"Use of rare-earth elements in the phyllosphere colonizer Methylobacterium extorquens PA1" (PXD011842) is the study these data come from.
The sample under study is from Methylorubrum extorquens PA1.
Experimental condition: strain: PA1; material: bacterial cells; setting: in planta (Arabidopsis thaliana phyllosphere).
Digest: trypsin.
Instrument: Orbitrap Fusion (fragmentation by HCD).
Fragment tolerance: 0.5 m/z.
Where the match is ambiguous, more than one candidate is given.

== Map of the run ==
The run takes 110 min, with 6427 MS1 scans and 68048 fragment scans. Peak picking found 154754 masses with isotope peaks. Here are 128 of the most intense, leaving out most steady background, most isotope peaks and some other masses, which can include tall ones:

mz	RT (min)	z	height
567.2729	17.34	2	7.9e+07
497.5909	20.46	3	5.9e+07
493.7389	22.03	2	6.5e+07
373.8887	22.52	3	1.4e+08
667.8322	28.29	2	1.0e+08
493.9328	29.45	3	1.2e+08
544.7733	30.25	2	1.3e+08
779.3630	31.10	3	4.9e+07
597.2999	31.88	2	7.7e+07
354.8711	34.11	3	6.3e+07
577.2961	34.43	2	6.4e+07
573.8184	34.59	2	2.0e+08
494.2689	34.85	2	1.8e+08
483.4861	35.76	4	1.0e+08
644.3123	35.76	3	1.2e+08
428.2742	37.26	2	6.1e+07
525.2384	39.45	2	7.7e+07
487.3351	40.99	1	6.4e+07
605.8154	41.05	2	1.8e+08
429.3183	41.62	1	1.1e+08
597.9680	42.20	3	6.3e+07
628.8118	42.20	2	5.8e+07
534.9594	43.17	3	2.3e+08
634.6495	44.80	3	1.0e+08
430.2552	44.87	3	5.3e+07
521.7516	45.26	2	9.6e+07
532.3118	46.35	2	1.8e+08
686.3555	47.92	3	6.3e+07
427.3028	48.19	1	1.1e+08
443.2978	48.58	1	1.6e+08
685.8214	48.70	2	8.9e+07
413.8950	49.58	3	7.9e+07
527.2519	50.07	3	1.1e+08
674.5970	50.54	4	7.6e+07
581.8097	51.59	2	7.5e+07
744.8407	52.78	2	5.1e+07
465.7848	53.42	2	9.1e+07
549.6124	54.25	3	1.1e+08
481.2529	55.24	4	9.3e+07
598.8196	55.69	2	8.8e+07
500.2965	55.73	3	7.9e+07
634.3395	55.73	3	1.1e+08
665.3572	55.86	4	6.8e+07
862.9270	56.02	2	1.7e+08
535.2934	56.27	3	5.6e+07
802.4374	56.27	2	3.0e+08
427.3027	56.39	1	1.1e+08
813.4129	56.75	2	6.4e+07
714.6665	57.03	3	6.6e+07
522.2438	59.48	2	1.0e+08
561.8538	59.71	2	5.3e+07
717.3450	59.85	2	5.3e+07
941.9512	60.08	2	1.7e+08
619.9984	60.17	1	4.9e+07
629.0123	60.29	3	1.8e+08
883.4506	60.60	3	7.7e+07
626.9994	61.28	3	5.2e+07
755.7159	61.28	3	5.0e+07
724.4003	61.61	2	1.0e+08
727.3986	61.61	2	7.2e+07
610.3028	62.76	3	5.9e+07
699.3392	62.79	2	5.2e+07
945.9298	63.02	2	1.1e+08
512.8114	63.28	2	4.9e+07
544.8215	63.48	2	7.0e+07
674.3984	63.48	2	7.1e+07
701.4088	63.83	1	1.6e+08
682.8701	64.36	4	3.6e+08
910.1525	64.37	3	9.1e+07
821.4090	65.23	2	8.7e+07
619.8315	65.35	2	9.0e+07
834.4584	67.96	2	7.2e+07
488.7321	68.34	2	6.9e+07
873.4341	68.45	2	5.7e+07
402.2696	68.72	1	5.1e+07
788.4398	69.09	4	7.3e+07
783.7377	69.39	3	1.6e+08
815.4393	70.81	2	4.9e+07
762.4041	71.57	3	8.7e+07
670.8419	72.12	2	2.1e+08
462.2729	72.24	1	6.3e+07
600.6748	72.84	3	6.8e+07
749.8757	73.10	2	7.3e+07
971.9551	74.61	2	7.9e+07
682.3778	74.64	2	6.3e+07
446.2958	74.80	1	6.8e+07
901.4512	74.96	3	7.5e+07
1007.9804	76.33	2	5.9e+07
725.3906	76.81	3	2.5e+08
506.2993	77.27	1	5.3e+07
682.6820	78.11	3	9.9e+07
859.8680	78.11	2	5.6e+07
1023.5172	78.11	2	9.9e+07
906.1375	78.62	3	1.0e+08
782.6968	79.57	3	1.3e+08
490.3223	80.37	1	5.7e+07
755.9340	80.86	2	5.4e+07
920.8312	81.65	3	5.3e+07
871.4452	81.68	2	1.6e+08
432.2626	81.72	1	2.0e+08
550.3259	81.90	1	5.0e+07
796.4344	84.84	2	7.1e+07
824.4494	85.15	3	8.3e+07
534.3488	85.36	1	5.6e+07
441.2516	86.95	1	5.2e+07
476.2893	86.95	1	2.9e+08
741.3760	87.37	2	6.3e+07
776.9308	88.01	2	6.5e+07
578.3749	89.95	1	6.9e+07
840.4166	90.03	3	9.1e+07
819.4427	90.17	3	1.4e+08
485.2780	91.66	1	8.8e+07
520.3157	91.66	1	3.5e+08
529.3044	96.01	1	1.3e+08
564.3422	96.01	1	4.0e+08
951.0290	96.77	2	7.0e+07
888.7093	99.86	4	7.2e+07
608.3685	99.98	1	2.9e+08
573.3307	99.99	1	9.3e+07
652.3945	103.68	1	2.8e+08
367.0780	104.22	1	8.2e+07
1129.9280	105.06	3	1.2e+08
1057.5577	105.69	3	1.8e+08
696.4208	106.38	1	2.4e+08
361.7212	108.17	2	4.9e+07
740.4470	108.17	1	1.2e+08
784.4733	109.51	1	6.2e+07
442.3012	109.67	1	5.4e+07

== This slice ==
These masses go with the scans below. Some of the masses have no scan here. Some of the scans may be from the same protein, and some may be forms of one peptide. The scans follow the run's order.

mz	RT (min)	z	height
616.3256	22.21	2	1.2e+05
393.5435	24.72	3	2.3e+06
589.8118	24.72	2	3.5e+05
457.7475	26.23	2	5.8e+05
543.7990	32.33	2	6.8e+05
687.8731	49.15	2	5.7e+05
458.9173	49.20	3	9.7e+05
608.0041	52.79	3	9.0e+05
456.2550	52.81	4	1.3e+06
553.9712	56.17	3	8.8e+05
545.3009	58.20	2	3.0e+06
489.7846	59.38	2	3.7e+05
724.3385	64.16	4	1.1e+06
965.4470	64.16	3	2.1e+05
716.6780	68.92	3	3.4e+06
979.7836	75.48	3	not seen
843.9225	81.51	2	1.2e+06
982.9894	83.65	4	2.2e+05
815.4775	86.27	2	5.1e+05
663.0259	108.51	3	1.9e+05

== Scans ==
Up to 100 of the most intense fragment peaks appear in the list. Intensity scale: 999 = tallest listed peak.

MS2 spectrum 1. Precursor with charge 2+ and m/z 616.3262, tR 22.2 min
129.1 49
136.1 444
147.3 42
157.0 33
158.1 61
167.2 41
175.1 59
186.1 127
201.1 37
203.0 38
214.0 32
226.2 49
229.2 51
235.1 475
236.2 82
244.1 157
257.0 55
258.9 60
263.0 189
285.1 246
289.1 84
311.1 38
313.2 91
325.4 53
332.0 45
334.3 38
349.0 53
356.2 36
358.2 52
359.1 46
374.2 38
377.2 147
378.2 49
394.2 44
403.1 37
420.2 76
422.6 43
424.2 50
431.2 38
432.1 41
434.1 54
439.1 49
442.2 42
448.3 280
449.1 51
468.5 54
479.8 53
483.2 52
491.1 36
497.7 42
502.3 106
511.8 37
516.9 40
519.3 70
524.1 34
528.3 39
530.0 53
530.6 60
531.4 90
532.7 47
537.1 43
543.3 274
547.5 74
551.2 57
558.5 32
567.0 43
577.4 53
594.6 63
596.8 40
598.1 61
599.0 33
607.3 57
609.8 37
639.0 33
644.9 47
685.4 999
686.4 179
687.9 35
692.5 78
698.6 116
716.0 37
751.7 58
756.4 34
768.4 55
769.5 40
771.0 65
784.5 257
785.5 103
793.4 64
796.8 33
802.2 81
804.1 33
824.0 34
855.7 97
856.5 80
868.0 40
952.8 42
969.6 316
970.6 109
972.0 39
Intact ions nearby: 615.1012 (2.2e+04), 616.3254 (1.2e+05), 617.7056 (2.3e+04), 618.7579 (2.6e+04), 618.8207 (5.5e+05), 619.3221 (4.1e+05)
Rank 1: YVNAVAAGQNPK
Conf.: 99%
Could also be: none found
Peaks accounted for: 685.4 is y7 | 235.1 is a2 | 969.6 is y10 | 448.3 is b4 | 543.3 is y5 | 784.5 is y8 | 263.0 is b2 | 686.4 is y7 isotope | 244.1 is y2 | 377.2 is b3 | 970.6 is y10 isotope | 785.5 is y8 isotope | 420.2 is a4 | 519.3 is a5 | 358.2 is y3 | 449.1 is b4 isotope | 129.1 is y1-H2O | 226.2 is y2-H2O | 378.2 is b3 isotope | 431.2 is b4-NH3

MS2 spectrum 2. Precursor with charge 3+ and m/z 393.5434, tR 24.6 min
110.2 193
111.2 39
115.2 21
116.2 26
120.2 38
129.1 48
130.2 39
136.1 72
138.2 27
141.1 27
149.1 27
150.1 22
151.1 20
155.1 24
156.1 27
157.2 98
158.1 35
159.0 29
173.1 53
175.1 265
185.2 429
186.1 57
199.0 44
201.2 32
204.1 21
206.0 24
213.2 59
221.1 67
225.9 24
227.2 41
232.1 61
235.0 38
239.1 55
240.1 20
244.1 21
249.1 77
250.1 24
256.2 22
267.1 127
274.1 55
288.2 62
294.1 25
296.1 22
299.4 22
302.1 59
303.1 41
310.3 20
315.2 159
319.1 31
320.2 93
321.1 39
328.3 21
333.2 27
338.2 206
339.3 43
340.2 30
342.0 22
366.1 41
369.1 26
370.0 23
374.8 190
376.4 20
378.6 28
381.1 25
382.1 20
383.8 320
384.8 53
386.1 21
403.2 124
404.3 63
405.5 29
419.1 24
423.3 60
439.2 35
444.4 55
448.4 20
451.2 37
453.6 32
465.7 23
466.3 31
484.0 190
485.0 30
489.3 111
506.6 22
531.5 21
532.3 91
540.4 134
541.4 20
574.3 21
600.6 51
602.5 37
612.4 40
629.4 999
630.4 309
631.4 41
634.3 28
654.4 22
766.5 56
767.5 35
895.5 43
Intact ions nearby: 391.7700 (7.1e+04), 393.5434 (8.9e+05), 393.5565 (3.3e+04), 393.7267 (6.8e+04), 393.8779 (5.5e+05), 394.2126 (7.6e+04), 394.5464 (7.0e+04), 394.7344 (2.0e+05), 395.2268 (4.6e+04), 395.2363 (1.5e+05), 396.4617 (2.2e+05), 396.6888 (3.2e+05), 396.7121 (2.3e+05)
Rank 1: VLAEHPEIDR
Conf.: 99%
Could also be: none found
Peaks accounted for: 629.4 is y5 | 185.2 is a2 | 383.8 is y6++ | 630.4 is y5 isotope | 175.1 is y1 | 110.2 is imm H | 484.0 is y8++ | 374.8 is y6-H2O++ | 315.2 is y5++ or b6-H2O++ | 540.4 is y9++ | 403.2 is y3 | 157.2 is y1-H2O | 532.3 is y4 | 213.2 is b2 | 766.5 is y6 | 895.5 is y7 | 767.5 is y6 isotope

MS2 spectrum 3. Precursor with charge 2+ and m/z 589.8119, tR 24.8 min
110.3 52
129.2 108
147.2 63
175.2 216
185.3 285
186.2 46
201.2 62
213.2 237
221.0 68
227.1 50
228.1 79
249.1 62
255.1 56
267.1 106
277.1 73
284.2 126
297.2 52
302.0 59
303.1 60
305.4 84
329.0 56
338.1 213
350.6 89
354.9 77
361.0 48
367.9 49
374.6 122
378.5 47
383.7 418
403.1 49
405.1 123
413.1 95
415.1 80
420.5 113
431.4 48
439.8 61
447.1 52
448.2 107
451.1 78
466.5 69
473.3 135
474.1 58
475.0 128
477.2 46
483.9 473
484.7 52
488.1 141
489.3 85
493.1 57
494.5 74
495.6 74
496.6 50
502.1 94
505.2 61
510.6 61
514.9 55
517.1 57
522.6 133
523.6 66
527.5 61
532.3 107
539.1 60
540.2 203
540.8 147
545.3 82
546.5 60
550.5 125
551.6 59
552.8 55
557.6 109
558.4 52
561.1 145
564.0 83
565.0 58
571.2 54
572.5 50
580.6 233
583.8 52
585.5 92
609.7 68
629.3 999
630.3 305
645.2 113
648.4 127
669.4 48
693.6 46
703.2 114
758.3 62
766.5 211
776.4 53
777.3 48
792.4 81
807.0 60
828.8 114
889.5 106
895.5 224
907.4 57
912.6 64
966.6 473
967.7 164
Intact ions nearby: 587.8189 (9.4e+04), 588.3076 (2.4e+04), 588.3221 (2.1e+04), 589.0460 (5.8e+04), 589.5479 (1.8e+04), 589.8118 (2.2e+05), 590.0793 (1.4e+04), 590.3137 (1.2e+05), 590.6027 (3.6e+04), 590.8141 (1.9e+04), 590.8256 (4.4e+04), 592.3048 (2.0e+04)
The same neutral mass as scan 2, at another charge and at about the same time. Shared peaks include that scan's b2, y1, y4, y5, y6, y6++, y7 and y8++.
Rank 1: VLAEHPEIDR
Conf.: 99%
Could also be: none found
Peaks accounted for: 629.3 is y5 | 483.9 is y8++ | 966.6 is y8 | 383.7 is y6++ | 630.3 is y5 isotope | 185.3 is a2 | 213.2 is b2 | 895.5 is y7 | 175.2 is y1 | 766.5 is y6 | 967.7 is y8 isotope | 284.2 is b3 | 550.5 is b5 | 532.3 is y4 | 448.2 is y7++ | 889.5 is b8 | 413.1 is b4 | 551.6 is b5 isotope | 776.4 is b7 | 110.3 is imm H

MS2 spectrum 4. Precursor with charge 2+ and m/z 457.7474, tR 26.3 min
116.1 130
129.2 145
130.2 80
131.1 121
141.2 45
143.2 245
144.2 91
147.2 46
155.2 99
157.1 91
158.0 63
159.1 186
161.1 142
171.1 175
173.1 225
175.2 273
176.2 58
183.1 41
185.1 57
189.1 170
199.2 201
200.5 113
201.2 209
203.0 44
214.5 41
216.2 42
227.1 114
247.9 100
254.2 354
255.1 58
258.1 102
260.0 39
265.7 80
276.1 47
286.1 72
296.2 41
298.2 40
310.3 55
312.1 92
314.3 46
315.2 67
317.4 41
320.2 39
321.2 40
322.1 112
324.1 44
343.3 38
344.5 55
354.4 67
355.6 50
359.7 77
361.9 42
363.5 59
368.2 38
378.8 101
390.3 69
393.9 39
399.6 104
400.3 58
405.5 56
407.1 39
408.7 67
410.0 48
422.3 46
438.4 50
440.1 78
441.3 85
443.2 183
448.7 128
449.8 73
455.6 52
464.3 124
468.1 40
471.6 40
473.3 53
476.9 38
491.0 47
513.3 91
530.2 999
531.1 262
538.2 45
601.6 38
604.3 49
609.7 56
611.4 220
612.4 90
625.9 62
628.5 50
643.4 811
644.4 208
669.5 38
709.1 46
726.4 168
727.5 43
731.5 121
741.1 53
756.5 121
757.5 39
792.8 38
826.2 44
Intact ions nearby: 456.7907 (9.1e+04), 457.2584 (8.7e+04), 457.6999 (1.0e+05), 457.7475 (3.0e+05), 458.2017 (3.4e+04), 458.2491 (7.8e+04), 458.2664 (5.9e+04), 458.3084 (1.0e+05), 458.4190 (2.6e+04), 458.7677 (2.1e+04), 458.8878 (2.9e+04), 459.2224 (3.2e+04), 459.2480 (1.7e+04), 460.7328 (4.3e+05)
Rank 1: ASILSMHR
Conf.: 99%
Could also be: none found
Peaks accounted for: 530.2 is y4 | 643.4 is y5 | 254.2 is b3-H2O | 175.2 is y1 | 531.1 is y4 isotope | 644.4 is y5 isotope | 159.1 is b2 | 443.2 is y3 | 448.7 is parent-H2O++ | 131.1 is a2 | 756.5 is y6 | 378.8 is y6++ | 312.1 is y2 | 157.1 is y1-H2O | 141.2 is b2-H2O | 757.5 is y6 isotope

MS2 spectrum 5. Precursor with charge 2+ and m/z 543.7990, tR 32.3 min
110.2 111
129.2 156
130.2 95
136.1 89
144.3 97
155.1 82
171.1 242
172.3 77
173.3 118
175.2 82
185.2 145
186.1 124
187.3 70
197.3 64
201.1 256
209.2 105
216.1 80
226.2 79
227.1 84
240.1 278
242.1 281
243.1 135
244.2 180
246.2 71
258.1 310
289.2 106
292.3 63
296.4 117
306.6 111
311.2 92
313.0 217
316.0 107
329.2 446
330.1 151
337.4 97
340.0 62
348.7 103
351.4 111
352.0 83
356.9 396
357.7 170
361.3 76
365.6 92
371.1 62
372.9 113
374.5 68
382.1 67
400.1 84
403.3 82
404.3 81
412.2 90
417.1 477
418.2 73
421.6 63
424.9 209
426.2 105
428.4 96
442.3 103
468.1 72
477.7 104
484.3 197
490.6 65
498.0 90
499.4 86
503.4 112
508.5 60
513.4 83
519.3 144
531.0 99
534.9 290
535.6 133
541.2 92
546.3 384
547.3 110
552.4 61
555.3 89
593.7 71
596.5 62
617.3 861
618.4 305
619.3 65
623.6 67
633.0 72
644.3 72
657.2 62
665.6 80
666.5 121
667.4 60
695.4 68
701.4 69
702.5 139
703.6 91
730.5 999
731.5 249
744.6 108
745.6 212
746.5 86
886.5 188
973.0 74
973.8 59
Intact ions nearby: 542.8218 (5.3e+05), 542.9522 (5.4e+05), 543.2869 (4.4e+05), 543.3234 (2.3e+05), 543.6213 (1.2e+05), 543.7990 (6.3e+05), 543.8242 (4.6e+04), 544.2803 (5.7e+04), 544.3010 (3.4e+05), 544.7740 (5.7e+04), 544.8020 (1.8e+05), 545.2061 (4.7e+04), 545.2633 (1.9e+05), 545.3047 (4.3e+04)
Rank 1: LSGVIAEGAGGR
Conf.: 99%
Could also be: none found
Peaks accounted for: 730.5 is y8 | 617.3 is y7 | 417.1 is y5 | 329.2 is a4 | 356.9 is y8-H2O++ | 546.3 is y6 | 258.1 is b3 | 618.4 is y7 isotope | 534.9 is parent-H2O++ | 240.1 is b3-H2O | 201.1 is b2 | 731.5 is y8 isotope | 886.5 is y10 | 547.3 is y6 isotope | 289.2 is y3 | 442.3 is a5 | 175.2 is y1 | 418.2 is y5 isotope

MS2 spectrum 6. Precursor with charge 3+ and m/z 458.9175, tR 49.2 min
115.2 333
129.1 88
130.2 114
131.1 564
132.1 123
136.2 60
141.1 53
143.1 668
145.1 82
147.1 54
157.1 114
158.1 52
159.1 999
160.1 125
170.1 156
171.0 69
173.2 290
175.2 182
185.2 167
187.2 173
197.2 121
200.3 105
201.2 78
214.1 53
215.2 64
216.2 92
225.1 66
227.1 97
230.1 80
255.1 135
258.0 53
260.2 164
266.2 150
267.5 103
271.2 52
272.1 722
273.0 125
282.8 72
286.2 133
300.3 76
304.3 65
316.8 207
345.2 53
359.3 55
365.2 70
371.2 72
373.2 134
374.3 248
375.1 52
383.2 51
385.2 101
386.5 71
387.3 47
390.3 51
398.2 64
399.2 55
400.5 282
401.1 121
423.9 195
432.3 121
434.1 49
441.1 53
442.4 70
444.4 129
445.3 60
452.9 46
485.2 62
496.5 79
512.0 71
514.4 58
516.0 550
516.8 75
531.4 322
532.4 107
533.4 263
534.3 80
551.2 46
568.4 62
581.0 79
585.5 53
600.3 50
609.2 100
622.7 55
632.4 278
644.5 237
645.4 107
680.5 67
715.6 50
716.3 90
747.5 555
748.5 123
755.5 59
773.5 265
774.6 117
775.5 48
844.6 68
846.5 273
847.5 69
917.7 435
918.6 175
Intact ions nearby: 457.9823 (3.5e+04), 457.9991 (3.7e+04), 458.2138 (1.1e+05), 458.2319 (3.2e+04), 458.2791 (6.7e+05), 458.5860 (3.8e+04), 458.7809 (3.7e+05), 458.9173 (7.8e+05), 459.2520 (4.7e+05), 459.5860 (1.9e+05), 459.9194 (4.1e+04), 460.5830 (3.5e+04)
Rank 1: SAWIAVDVTKER
Conf.: 99%
Could also be: none found
Peaks accounted for: 131.1 is a2 | 747.5 is y6 | 516.0 is y9++ | 917.7 is y8 | 632.4 is y5 | 846.5 is y7 | 533.4 is y4 | 374.3 is y6++ | 644.5 is y11++ | 316.8 is y5++ | 423.9 is y7++ | 175.2 is y1 | 918.6 is y8 isotope | 286.2 is y2-H2O | 748.5 is y6 isotope | 432.3 is y3 | 609.2 is y10++ | 534.3 is y4 isotope | 847.5 is y7 isotope | 304.3 is y2 | 345.2 is b3

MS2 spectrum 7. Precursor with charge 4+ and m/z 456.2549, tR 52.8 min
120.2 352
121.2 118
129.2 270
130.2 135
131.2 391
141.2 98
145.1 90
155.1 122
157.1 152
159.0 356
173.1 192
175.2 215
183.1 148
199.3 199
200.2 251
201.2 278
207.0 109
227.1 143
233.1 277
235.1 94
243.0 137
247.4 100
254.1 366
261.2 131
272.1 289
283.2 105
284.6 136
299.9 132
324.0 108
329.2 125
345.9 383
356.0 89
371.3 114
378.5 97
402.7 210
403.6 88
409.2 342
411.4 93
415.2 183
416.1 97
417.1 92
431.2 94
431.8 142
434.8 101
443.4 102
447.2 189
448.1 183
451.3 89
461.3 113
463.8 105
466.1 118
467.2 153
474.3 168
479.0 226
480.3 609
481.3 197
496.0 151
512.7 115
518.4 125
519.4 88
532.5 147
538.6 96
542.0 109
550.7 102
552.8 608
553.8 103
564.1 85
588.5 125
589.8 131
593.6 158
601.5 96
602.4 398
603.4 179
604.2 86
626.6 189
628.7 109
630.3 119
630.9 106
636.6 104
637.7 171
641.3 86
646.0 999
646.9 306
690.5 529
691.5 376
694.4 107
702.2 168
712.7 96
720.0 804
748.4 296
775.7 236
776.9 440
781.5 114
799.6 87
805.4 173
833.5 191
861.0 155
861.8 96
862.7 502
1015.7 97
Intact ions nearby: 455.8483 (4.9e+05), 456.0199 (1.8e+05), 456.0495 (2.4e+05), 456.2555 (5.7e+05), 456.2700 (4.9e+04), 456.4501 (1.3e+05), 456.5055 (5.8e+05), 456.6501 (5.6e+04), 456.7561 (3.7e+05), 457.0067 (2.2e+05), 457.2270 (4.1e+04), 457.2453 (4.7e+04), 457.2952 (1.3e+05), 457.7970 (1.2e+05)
Rank 1: ASLLFSVGGKGDPLAHPR
Conf.: 99%
Could also be: none found
Peaks accounted for: 646.0 is y13++ | 480.3 is y4 | 552.8 is y11++ | 690.5 is y6 | 862.7 is y8 | 602.4 is y12++ | 131.2 is a2 | 345.9 is y6++ | 254.1 is y2-H2O or b3-H2O | 159.0 is b2 | 120.2 is imm F | 409.2 is y3 | 272.1 is y2 or b3 | 175.2 is y1 | 481.3 is y4 isotope | 805.4 is y7 | 496.0 is y9++ | 532.5 is b5

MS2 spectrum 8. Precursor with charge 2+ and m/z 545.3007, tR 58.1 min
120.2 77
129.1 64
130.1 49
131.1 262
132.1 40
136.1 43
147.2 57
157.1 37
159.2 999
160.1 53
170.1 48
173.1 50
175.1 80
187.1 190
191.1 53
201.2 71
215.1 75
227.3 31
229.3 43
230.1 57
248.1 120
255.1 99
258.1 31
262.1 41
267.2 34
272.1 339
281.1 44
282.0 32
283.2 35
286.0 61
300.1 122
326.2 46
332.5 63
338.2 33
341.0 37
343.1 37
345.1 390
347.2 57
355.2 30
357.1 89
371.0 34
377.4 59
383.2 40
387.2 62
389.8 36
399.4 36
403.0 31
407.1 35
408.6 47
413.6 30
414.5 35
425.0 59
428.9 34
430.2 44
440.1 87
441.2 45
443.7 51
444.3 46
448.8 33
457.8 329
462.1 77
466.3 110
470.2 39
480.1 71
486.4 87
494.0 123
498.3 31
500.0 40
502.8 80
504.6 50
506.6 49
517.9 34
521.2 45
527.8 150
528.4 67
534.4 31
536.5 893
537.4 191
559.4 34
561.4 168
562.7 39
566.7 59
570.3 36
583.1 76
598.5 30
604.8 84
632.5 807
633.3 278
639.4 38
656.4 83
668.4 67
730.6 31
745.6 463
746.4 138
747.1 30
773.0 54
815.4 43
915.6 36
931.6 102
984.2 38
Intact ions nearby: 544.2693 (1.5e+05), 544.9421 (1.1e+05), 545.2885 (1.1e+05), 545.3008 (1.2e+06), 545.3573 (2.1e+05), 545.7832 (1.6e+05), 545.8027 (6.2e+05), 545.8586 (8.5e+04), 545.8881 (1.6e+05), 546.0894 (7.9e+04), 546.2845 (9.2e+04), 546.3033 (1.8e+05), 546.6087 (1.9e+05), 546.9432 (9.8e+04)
Relative to scan 6, the neutral mass is about 285.14 Da lighter. Shared peaks include that scan's b3. Moved by the same mass: scan 6's y3 to 147.2 (y1 here), y4 to 248.1 (y2 here), y5 to 347.2 (y3 here), y7 to 561.4 (y5 here), y8 to 632.5 (y6 here).
Rank 1: SAWIAVDVTK
Conf.: 99%
Could also be: none found
Peaks accounted for: 536.5 is parent-H2O++ | 632.5 is y6 | 745.6 is y7 | 345.1 is b3 | 633.3 is y6 isotope | 131.1 is a2 | 561.4 is y5 | 746.4 is y7 isotope | 248.1 is y2 | 466.3 is y8++ | 931.6 is y8 | 147.2 is y1 | 347.2 is y3 | 444.3 is y4-H2O

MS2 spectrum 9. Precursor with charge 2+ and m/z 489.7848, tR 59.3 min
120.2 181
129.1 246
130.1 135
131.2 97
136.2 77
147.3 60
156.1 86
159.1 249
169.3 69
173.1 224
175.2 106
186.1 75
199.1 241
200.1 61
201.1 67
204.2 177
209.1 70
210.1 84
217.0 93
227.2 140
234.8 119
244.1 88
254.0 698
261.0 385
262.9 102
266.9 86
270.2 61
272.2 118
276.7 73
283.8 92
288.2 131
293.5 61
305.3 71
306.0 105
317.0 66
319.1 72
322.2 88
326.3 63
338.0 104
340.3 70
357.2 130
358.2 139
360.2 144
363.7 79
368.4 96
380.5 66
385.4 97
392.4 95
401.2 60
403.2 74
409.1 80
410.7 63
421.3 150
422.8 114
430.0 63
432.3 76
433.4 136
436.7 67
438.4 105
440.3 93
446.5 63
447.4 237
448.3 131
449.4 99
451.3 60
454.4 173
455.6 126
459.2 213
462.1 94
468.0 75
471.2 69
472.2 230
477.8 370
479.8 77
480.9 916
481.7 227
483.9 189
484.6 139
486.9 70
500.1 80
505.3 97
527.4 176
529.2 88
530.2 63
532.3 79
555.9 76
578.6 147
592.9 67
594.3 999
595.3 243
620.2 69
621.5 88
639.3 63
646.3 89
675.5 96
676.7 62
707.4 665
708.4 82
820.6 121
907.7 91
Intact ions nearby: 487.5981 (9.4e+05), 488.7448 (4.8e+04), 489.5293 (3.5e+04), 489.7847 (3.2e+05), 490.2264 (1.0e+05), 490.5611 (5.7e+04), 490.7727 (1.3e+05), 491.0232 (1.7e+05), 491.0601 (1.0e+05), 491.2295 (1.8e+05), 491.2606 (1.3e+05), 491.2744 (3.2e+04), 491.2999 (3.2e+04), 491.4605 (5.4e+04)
Rank 1: ASLLFSVGGK
Conf.: 99%
Could also be: none found
Peaks accounted for: 594.3 is y6 | 480.9 is parent-H2O++ | 254.0 is b3-H2O | 707.4 is y7 | 261.0 is y3 | 159.1 is b2 | 129.1 is y1-H2O | 595.3 is y6 isotope | 447.4 is y5 | 120.2 is imm F | 204.2 is y2 | 454.4 is y9++ | 360.2 is y4 | 357.2 is a4 | 820.6 is y8 | 272.2 is b3 | 385.4 is b4 | 907.7 is y9 | 244.1 is a3 or y3-NH3 | 708.4 is y7 isotope | 532.3 is b5 | 186.1 is y2-H2O

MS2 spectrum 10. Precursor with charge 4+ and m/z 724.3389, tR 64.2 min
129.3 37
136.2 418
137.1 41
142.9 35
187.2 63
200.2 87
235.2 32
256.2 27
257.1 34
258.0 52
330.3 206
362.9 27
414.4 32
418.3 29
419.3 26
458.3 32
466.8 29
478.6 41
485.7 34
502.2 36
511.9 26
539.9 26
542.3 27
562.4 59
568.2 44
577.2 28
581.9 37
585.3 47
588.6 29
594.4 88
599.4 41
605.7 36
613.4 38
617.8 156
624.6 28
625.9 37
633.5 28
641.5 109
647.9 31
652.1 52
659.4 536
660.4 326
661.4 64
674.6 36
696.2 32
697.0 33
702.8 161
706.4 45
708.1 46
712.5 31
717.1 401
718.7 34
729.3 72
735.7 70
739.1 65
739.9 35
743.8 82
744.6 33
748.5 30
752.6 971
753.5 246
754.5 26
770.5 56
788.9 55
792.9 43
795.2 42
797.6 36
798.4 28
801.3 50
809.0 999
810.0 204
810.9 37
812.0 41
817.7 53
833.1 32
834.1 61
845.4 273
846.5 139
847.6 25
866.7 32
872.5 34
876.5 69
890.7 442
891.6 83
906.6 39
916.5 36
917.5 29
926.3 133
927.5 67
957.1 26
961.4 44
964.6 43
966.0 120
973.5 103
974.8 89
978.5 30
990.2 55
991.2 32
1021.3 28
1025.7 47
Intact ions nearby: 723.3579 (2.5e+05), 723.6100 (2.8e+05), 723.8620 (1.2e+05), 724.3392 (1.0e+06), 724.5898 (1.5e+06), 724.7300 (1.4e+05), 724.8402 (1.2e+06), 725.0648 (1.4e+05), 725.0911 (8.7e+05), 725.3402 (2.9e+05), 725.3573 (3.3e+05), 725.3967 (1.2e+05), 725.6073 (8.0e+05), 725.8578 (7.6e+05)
Rank 1: GAVEHMNADHADALALYAAGAGEPGSGWR
Conf.: 99%
Could also be: none found
Peaks accounted for: 809.0 is b16++ | 752.6 is b15++ | 659.4 is y6 | 890.7 is b17++ | 136.2 is imm Y | 717.1 is b14++ | 845.4 is y8 | 330.3 is y6++ | 617.8 is b18+++ | 846.5 is y8 isotope | 926.3 is b18++ | 641.5 is b19+++ | 973.5 is y10 | 594.4 is b17+++ | 200.2 is a3 | 743.8 is b15-H2O++ or b15-NH3++ | 916.5 is y9 | 418.3 is y3

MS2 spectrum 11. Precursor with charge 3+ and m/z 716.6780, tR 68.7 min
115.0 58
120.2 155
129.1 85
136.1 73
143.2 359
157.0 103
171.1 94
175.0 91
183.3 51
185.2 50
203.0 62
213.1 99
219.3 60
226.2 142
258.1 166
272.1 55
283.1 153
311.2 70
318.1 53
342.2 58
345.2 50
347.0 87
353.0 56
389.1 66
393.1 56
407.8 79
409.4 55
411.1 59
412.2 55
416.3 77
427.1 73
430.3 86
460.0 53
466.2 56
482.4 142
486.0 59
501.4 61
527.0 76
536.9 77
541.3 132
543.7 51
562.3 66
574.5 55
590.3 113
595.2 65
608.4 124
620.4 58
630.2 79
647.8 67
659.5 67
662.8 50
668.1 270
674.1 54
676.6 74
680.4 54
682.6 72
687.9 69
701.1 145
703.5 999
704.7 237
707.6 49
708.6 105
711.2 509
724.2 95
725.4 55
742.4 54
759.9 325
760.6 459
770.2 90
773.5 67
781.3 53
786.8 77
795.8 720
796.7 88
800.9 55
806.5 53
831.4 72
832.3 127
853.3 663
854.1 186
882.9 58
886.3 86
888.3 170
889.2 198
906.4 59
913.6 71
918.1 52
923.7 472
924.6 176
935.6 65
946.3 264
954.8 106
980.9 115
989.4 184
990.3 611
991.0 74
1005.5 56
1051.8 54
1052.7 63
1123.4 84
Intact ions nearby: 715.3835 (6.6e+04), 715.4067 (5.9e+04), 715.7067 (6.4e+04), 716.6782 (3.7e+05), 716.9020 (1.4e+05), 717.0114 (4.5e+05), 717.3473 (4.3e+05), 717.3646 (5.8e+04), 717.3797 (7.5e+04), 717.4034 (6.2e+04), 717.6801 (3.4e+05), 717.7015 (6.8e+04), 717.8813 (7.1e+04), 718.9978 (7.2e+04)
Rank 1: RIADGSSTLETAGADLDAGDGR
Conf.: 35%
Could also be: none found
Peaks accounted for: 703.5 is y7 | 946.3 is y10 | 889.2 is y9 | 590.3 is y6 | 157.0 is y1-H2O | 171.1 is b3++ | 175.0 is y1 | 347.0 is y3 | 129.1 is a1

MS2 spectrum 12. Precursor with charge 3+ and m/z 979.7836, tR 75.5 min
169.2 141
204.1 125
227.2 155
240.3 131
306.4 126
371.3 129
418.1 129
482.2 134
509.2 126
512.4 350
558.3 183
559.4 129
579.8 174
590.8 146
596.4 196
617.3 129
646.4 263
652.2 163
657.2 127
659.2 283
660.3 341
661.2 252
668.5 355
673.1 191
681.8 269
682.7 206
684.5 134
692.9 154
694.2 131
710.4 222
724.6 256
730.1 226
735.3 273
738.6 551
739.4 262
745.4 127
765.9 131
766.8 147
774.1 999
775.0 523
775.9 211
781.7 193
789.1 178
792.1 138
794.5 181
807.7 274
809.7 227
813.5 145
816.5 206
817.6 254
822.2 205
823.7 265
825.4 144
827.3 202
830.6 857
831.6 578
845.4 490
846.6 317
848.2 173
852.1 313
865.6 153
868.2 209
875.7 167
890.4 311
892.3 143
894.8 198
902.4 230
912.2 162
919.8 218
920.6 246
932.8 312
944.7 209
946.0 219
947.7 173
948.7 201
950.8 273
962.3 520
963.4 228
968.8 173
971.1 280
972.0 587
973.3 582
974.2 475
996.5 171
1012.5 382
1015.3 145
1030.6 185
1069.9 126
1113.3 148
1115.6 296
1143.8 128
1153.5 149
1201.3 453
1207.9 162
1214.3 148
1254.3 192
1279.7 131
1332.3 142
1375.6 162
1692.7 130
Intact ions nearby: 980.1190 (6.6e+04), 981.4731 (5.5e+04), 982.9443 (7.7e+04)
Rank 1: [Carbamyl]-GAVEHMNADHADALALYAAGAGEPGSGWR
Conf.: 35%
Could also be: none found
Peaks accounted for: 774.1 is b15++ | 830.6 is b16++ | 738.6 is b14++ | 845.4 is y8 | 1201.3 is y24++ | 668.5 is b6 | 1115.6 is y12 | 659.2 is y6 | 681.8 is b13++ | 646.4 is b12++ | 827.3 is y8-H2O | 558.3 is y12++ | 947.7 is b18++ | 912.2 is b17++ | 418.1 is y3

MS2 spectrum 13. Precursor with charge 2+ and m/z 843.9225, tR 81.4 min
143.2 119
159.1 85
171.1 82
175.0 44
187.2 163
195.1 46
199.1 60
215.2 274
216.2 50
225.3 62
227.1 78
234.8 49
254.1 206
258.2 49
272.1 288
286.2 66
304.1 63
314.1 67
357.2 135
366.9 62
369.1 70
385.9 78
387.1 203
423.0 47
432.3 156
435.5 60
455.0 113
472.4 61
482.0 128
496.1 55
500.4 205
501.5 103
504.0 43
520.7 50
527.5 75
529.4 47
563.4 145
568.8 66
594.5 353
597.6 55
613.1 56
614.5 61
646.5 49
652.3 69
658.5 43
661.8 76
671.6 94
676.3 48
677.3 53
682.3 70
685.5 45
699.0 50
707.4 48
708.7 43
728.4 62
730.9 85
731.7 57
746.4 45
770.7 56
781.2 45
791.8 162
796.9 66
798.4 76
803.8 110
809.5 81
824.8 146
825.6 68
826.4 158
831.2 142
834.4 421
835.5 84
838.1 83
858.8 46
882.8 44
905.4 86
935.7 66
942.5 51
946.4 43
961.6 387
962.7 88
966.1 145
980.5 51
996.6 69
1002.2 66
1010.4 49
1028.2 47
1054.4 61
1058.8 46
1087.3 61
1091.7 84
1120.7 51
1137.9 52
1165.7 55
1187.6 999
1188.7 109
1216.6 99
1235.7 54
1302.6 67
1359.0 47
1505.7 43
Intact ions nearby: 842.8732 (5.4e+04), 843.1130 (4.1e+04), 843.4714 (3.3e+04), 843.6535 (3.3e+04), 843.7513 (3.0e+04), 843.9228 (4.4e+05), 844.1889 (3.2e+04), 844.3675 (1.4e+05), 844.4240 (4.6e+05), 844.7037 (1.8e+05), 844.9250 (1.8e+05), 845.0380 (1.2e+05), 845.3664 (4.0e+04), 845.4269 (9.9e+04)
Rank 1: LTGLDPEGLDLMAGER
Conf.: 99%
Could also be: none found
Peaks accounted for: 1187.6 is y11 | 961.6 is y9 | 594.5 is y11++ | 272.1 is b3 | 215.2 is b2 | 254.1 is b3-H2O | 500.4 is b5 | 187.2 is a2 | 432.3 is y4 | 563.4 is y5 | 1188.7 is y11 isotope | 962.7 is y9 isotope | 1302.6 is y12 | 286.2 is y2-H2O | 472.4 is a5 | 676.3 is y6 | 658.5 is y6-H2O

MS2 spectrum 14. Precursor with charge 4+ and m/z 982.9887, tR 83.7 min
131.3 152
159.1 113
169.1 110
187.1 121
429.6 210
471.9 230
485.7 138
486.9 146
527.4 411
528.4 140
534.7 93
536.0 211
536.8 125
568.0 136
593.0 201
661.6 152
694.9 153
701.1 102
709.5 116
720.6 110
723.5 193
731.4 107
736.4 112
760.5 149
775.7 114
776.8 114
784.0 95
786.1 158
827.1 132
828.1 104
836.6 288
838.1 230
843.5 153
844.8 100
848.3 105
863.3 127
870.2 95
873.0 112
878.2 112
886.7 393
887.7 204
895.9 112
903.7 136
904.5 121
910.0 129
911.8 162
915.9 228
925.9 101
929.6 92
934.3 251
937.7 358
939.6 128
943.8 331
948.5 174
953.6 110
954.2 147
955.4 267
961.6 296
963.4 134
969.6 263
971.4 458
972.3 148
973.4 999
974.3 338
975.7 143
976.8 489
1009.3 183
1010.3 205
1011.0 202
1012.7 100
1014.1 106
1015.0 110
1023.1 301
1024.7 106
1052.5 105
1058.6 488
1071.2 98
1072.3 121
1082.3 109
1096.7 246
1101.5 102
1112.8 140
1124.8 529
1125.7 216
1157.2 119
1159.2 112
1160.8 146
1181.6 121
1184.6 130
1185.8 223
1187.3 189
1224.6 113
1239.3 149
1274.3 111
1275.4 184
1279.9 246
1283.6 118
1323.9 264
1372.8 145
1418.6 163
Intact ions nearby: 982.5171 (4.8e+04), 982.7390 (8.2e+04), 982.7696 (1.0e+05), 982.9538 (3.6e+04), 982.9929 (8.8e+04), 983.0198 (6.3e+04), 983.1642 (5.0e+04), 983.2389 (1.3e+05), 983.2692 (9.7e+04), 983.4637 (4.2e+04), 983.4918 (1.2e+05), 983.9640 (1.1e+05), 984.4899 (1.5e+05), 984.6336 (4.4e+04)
Rank 1: FHNELEDWLVSGEEQAVATTTVAARPAPEHDPAIAR as its M+1 isotope
Conf.: 90%
Could also be: none found
Peaks accounted for: 973.4 is y19++ | 527.4 is y5 | 937.7 is y18++ | 836.6 is y16++ | 1279.9 is y25++ | 593.0 is b9++ | 843.5 is b14++ | 1372.8 is y27++ | 528.4 is y5 isotope | 1184.6 is b9 | 1283.6 is b10 | 159.1 is imm W

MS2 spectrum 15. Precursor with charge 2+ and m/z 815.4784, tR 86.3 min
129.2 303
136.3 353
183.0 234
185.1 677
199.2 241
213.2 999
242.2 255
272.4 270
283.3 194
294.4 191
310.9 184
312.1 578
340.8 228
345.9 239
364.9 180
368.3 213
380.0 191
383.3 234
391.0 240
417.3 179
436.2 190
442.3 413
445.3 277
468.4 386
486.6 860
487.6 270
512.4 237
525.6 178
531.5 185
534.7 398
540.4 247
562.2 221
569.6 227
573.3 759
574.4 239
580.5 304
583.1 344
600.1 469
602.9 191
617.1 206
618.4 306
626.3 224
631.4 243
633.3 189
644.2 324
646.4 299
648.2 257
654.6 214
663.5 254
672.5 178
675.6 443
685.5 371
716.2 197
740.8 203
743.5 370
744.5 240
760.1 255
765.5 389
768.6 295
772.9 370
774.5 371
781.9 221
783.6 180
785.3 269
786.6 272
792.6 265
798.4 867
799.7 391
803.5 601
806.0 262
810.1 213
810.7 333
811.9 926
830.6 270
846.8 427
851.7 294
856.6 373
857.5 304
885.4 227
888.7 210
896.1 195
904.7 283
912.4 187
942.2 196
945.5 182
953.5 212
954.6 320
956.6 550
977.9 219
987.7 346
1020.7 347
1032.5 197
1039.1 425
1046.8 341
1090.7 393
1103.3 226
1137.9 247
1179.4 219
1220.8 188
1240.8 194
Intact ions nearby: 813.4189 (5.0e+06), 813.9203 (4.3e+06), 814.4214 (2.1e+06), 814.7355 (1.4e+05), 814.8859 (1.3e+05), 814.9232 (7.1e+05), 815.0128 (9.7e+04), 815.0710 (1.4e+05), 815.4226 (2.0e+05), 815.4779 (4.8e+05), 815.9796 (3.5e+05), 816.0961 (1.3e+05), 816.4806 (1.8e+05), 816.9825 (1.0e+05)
Rank 1: VLVVEAYIAVSPLEK
Conf.: 99%
Could also be: none found
Peaks accounted for: 213.2 is b2 | 573.3 is y5 | 185.1 is a2 | 312.1 is b3 | 1090.7 is y10 | 856.6 is y8 | 774.5 is b7 | 743.5 is y7 | 136.3 is imm Y | 129.2 is y1-H2O | 540.4 is b5 | 574.4 is y5 isotope | 512.4 is a5 | 383.3 is a4 | 672.5 is y6

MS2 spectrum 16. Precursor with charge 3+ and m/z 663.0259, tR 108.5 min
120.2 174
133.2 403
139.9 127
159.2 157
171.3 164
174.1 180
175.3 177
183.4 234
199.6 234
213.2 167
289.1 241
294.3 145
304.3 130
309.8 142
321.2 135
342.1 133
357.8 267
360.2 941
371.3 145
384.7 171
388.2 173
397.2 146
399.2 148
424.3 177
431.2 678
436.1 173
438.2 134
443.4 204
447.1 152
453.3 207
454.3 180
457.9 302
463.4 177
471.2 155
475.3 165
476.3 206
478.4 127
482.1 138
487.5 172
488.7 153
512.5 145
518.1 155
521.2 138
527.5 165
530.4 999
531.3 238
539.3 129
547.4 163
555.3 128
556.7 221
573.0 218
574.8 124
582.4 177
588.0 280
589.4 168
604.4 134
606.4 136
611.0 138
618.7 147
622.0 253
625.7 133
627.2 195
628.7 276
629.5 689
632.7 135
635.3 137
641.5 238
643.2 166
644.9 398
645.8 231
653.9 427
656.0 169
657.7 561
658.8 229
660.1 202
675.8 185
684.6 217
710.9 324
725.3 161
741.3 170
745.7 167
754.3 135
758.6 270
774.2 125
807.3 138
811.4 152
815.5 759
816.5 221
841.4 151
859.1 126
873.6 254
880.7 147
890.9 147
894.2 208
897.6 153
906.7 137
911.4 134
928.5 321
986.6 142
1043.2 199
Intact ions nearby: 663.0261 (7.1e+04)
Rank 1: GGNEILSGIAFLGEVVAAGGR
Conf.: 99%
Could also be: none found
Peaks accounted for: 530.4 is y6 or b11++ | 360.2 is y4 | 815.5 is y9 or y17++ | 629.5 is y7 | 431.2 is y5 | 928.5 is y10 | 289.1 is y3 | 120.2 is imm F | 471.2 is b5 | 841.4 is b9

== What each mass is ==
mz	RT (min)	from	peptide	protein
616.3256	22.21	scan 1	YVNAVAAGQNPK	MotA/TolQ/ExbB proton channel family protein (A0AAX3WLF4)
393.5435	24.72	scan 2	VLAEHPEIDR	Uncharacterized protein (A0A1S1P321)
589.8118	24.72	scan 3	VLAEHPEIDR	Uncharacterized protein (A0A1S1P321)
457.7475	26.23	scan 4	ASILSMHR	Uncharacterized protein (A0A1S1P321)
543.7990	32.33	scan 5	LSGVIAEGAGGR	MotA/TolQ/ExbB proton channel family protein (A0AAX3WLF4)
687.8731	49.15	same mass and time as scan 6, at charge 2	SAWIAVDVTKER	Uncharacterized protein (A0A1S1P321)
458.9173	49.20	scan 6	SAWIAVDVTKER	Uncharacterized protein (A0A1S1P321)
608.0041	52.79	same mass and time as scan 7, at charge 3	ASLLFSVGGKGDPLAHPR	Pyridoxamine 5'-phosphate oxidase-related FMN-binding (B7KR77)
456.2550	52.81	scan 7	ASLLFSVGGKGDPLAHPR	Pyridoxamine 5'-phosphate oxidase-related FMN-binding (B7KR77)
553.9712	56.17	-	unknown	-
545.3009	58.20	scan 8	SAWIAVDVTK	Uncharacterized protein (A0A1S1P321)
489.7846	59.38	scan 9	ASLLFSVGGK	Pyridoxamine 5'-phosphate oxidase-related FMN-binding (B7KR77)
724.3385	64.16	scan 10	GAVEHMNADHADALALYAAGAGEPGSGWR	Pyridoxamine 5'-phosphate oxidase-related FMN-binding (B7KR77)
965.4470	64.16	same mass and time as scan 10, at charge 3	GAVEHMNADHADALALYAAGAGEPGSGWR	Pyridoxamine 5'-phosphate oxidase-related FMN-binding (B7KR77)
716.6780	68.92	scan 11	RIADGSSTLETAGADLDAGDGR (only a guess)	MlaE family lipid ABC transporter permease subunit (A0AAX3WGZ0), if the peptide is right
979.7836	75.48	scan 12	[Carbamyl]-GAVEHMNADHADALALYAAGAGEPGSGWR (only a guess)	Pyridoxamine 5'-phosphate oxidase-related FMN-binding (B7KR77), if the peptide is right
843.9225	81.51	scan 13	LTGLDPEGLDLMAGER	Pyridoxamine 5'-phosphate oxidase-related FMN-binding (B7KR77)
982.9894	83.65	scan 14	FHNELEDWLVSGEEQAVATTTVAARPAPEHDPAIAR as its M+1 isotope	MotA/TolQ/ExbB proton channel family protein (A0AAX3WLF4)
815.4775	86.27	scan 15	VLVVEAYIAVSPLEK	Uncharacterized protein (A0A1S1P321)
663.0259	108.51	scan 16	GGNEILSGIAFLGEVVAAGGR	MlaE family lipid ABC transporter permease subunit (A0AAX3WGZ0)

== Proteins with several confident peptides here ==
- Scans 1, 5 and 14: 3 peptides of MotA/TolQ/ExbB proton channel family protein (KEC54_13260, A0AAX3WLF4, Methylorubrum extorquens). These scans cover residues 79-90, 221-256 and 265-276 of its 331 residues.
- Scans 2, 3, 4, 6, 8 and 15: 5 peptides of Uncharacterized protein (BK022_05800, A0A1S1P321, Methylorubrum extorquens). These scans cover residues 10-21, 25-39 and 56-73 of its 90 residues.
- Scans 7, 9, 10 and 13: 4 peptides of Pyridoxamine 5'-phosphate oxidase-related FMN-binding (Mchl_1401, B7KR77, Methylorubrum extorquens). These scans cover residues 89-106 and 184-228 of its 271 residues. Scan 12 may belong here too.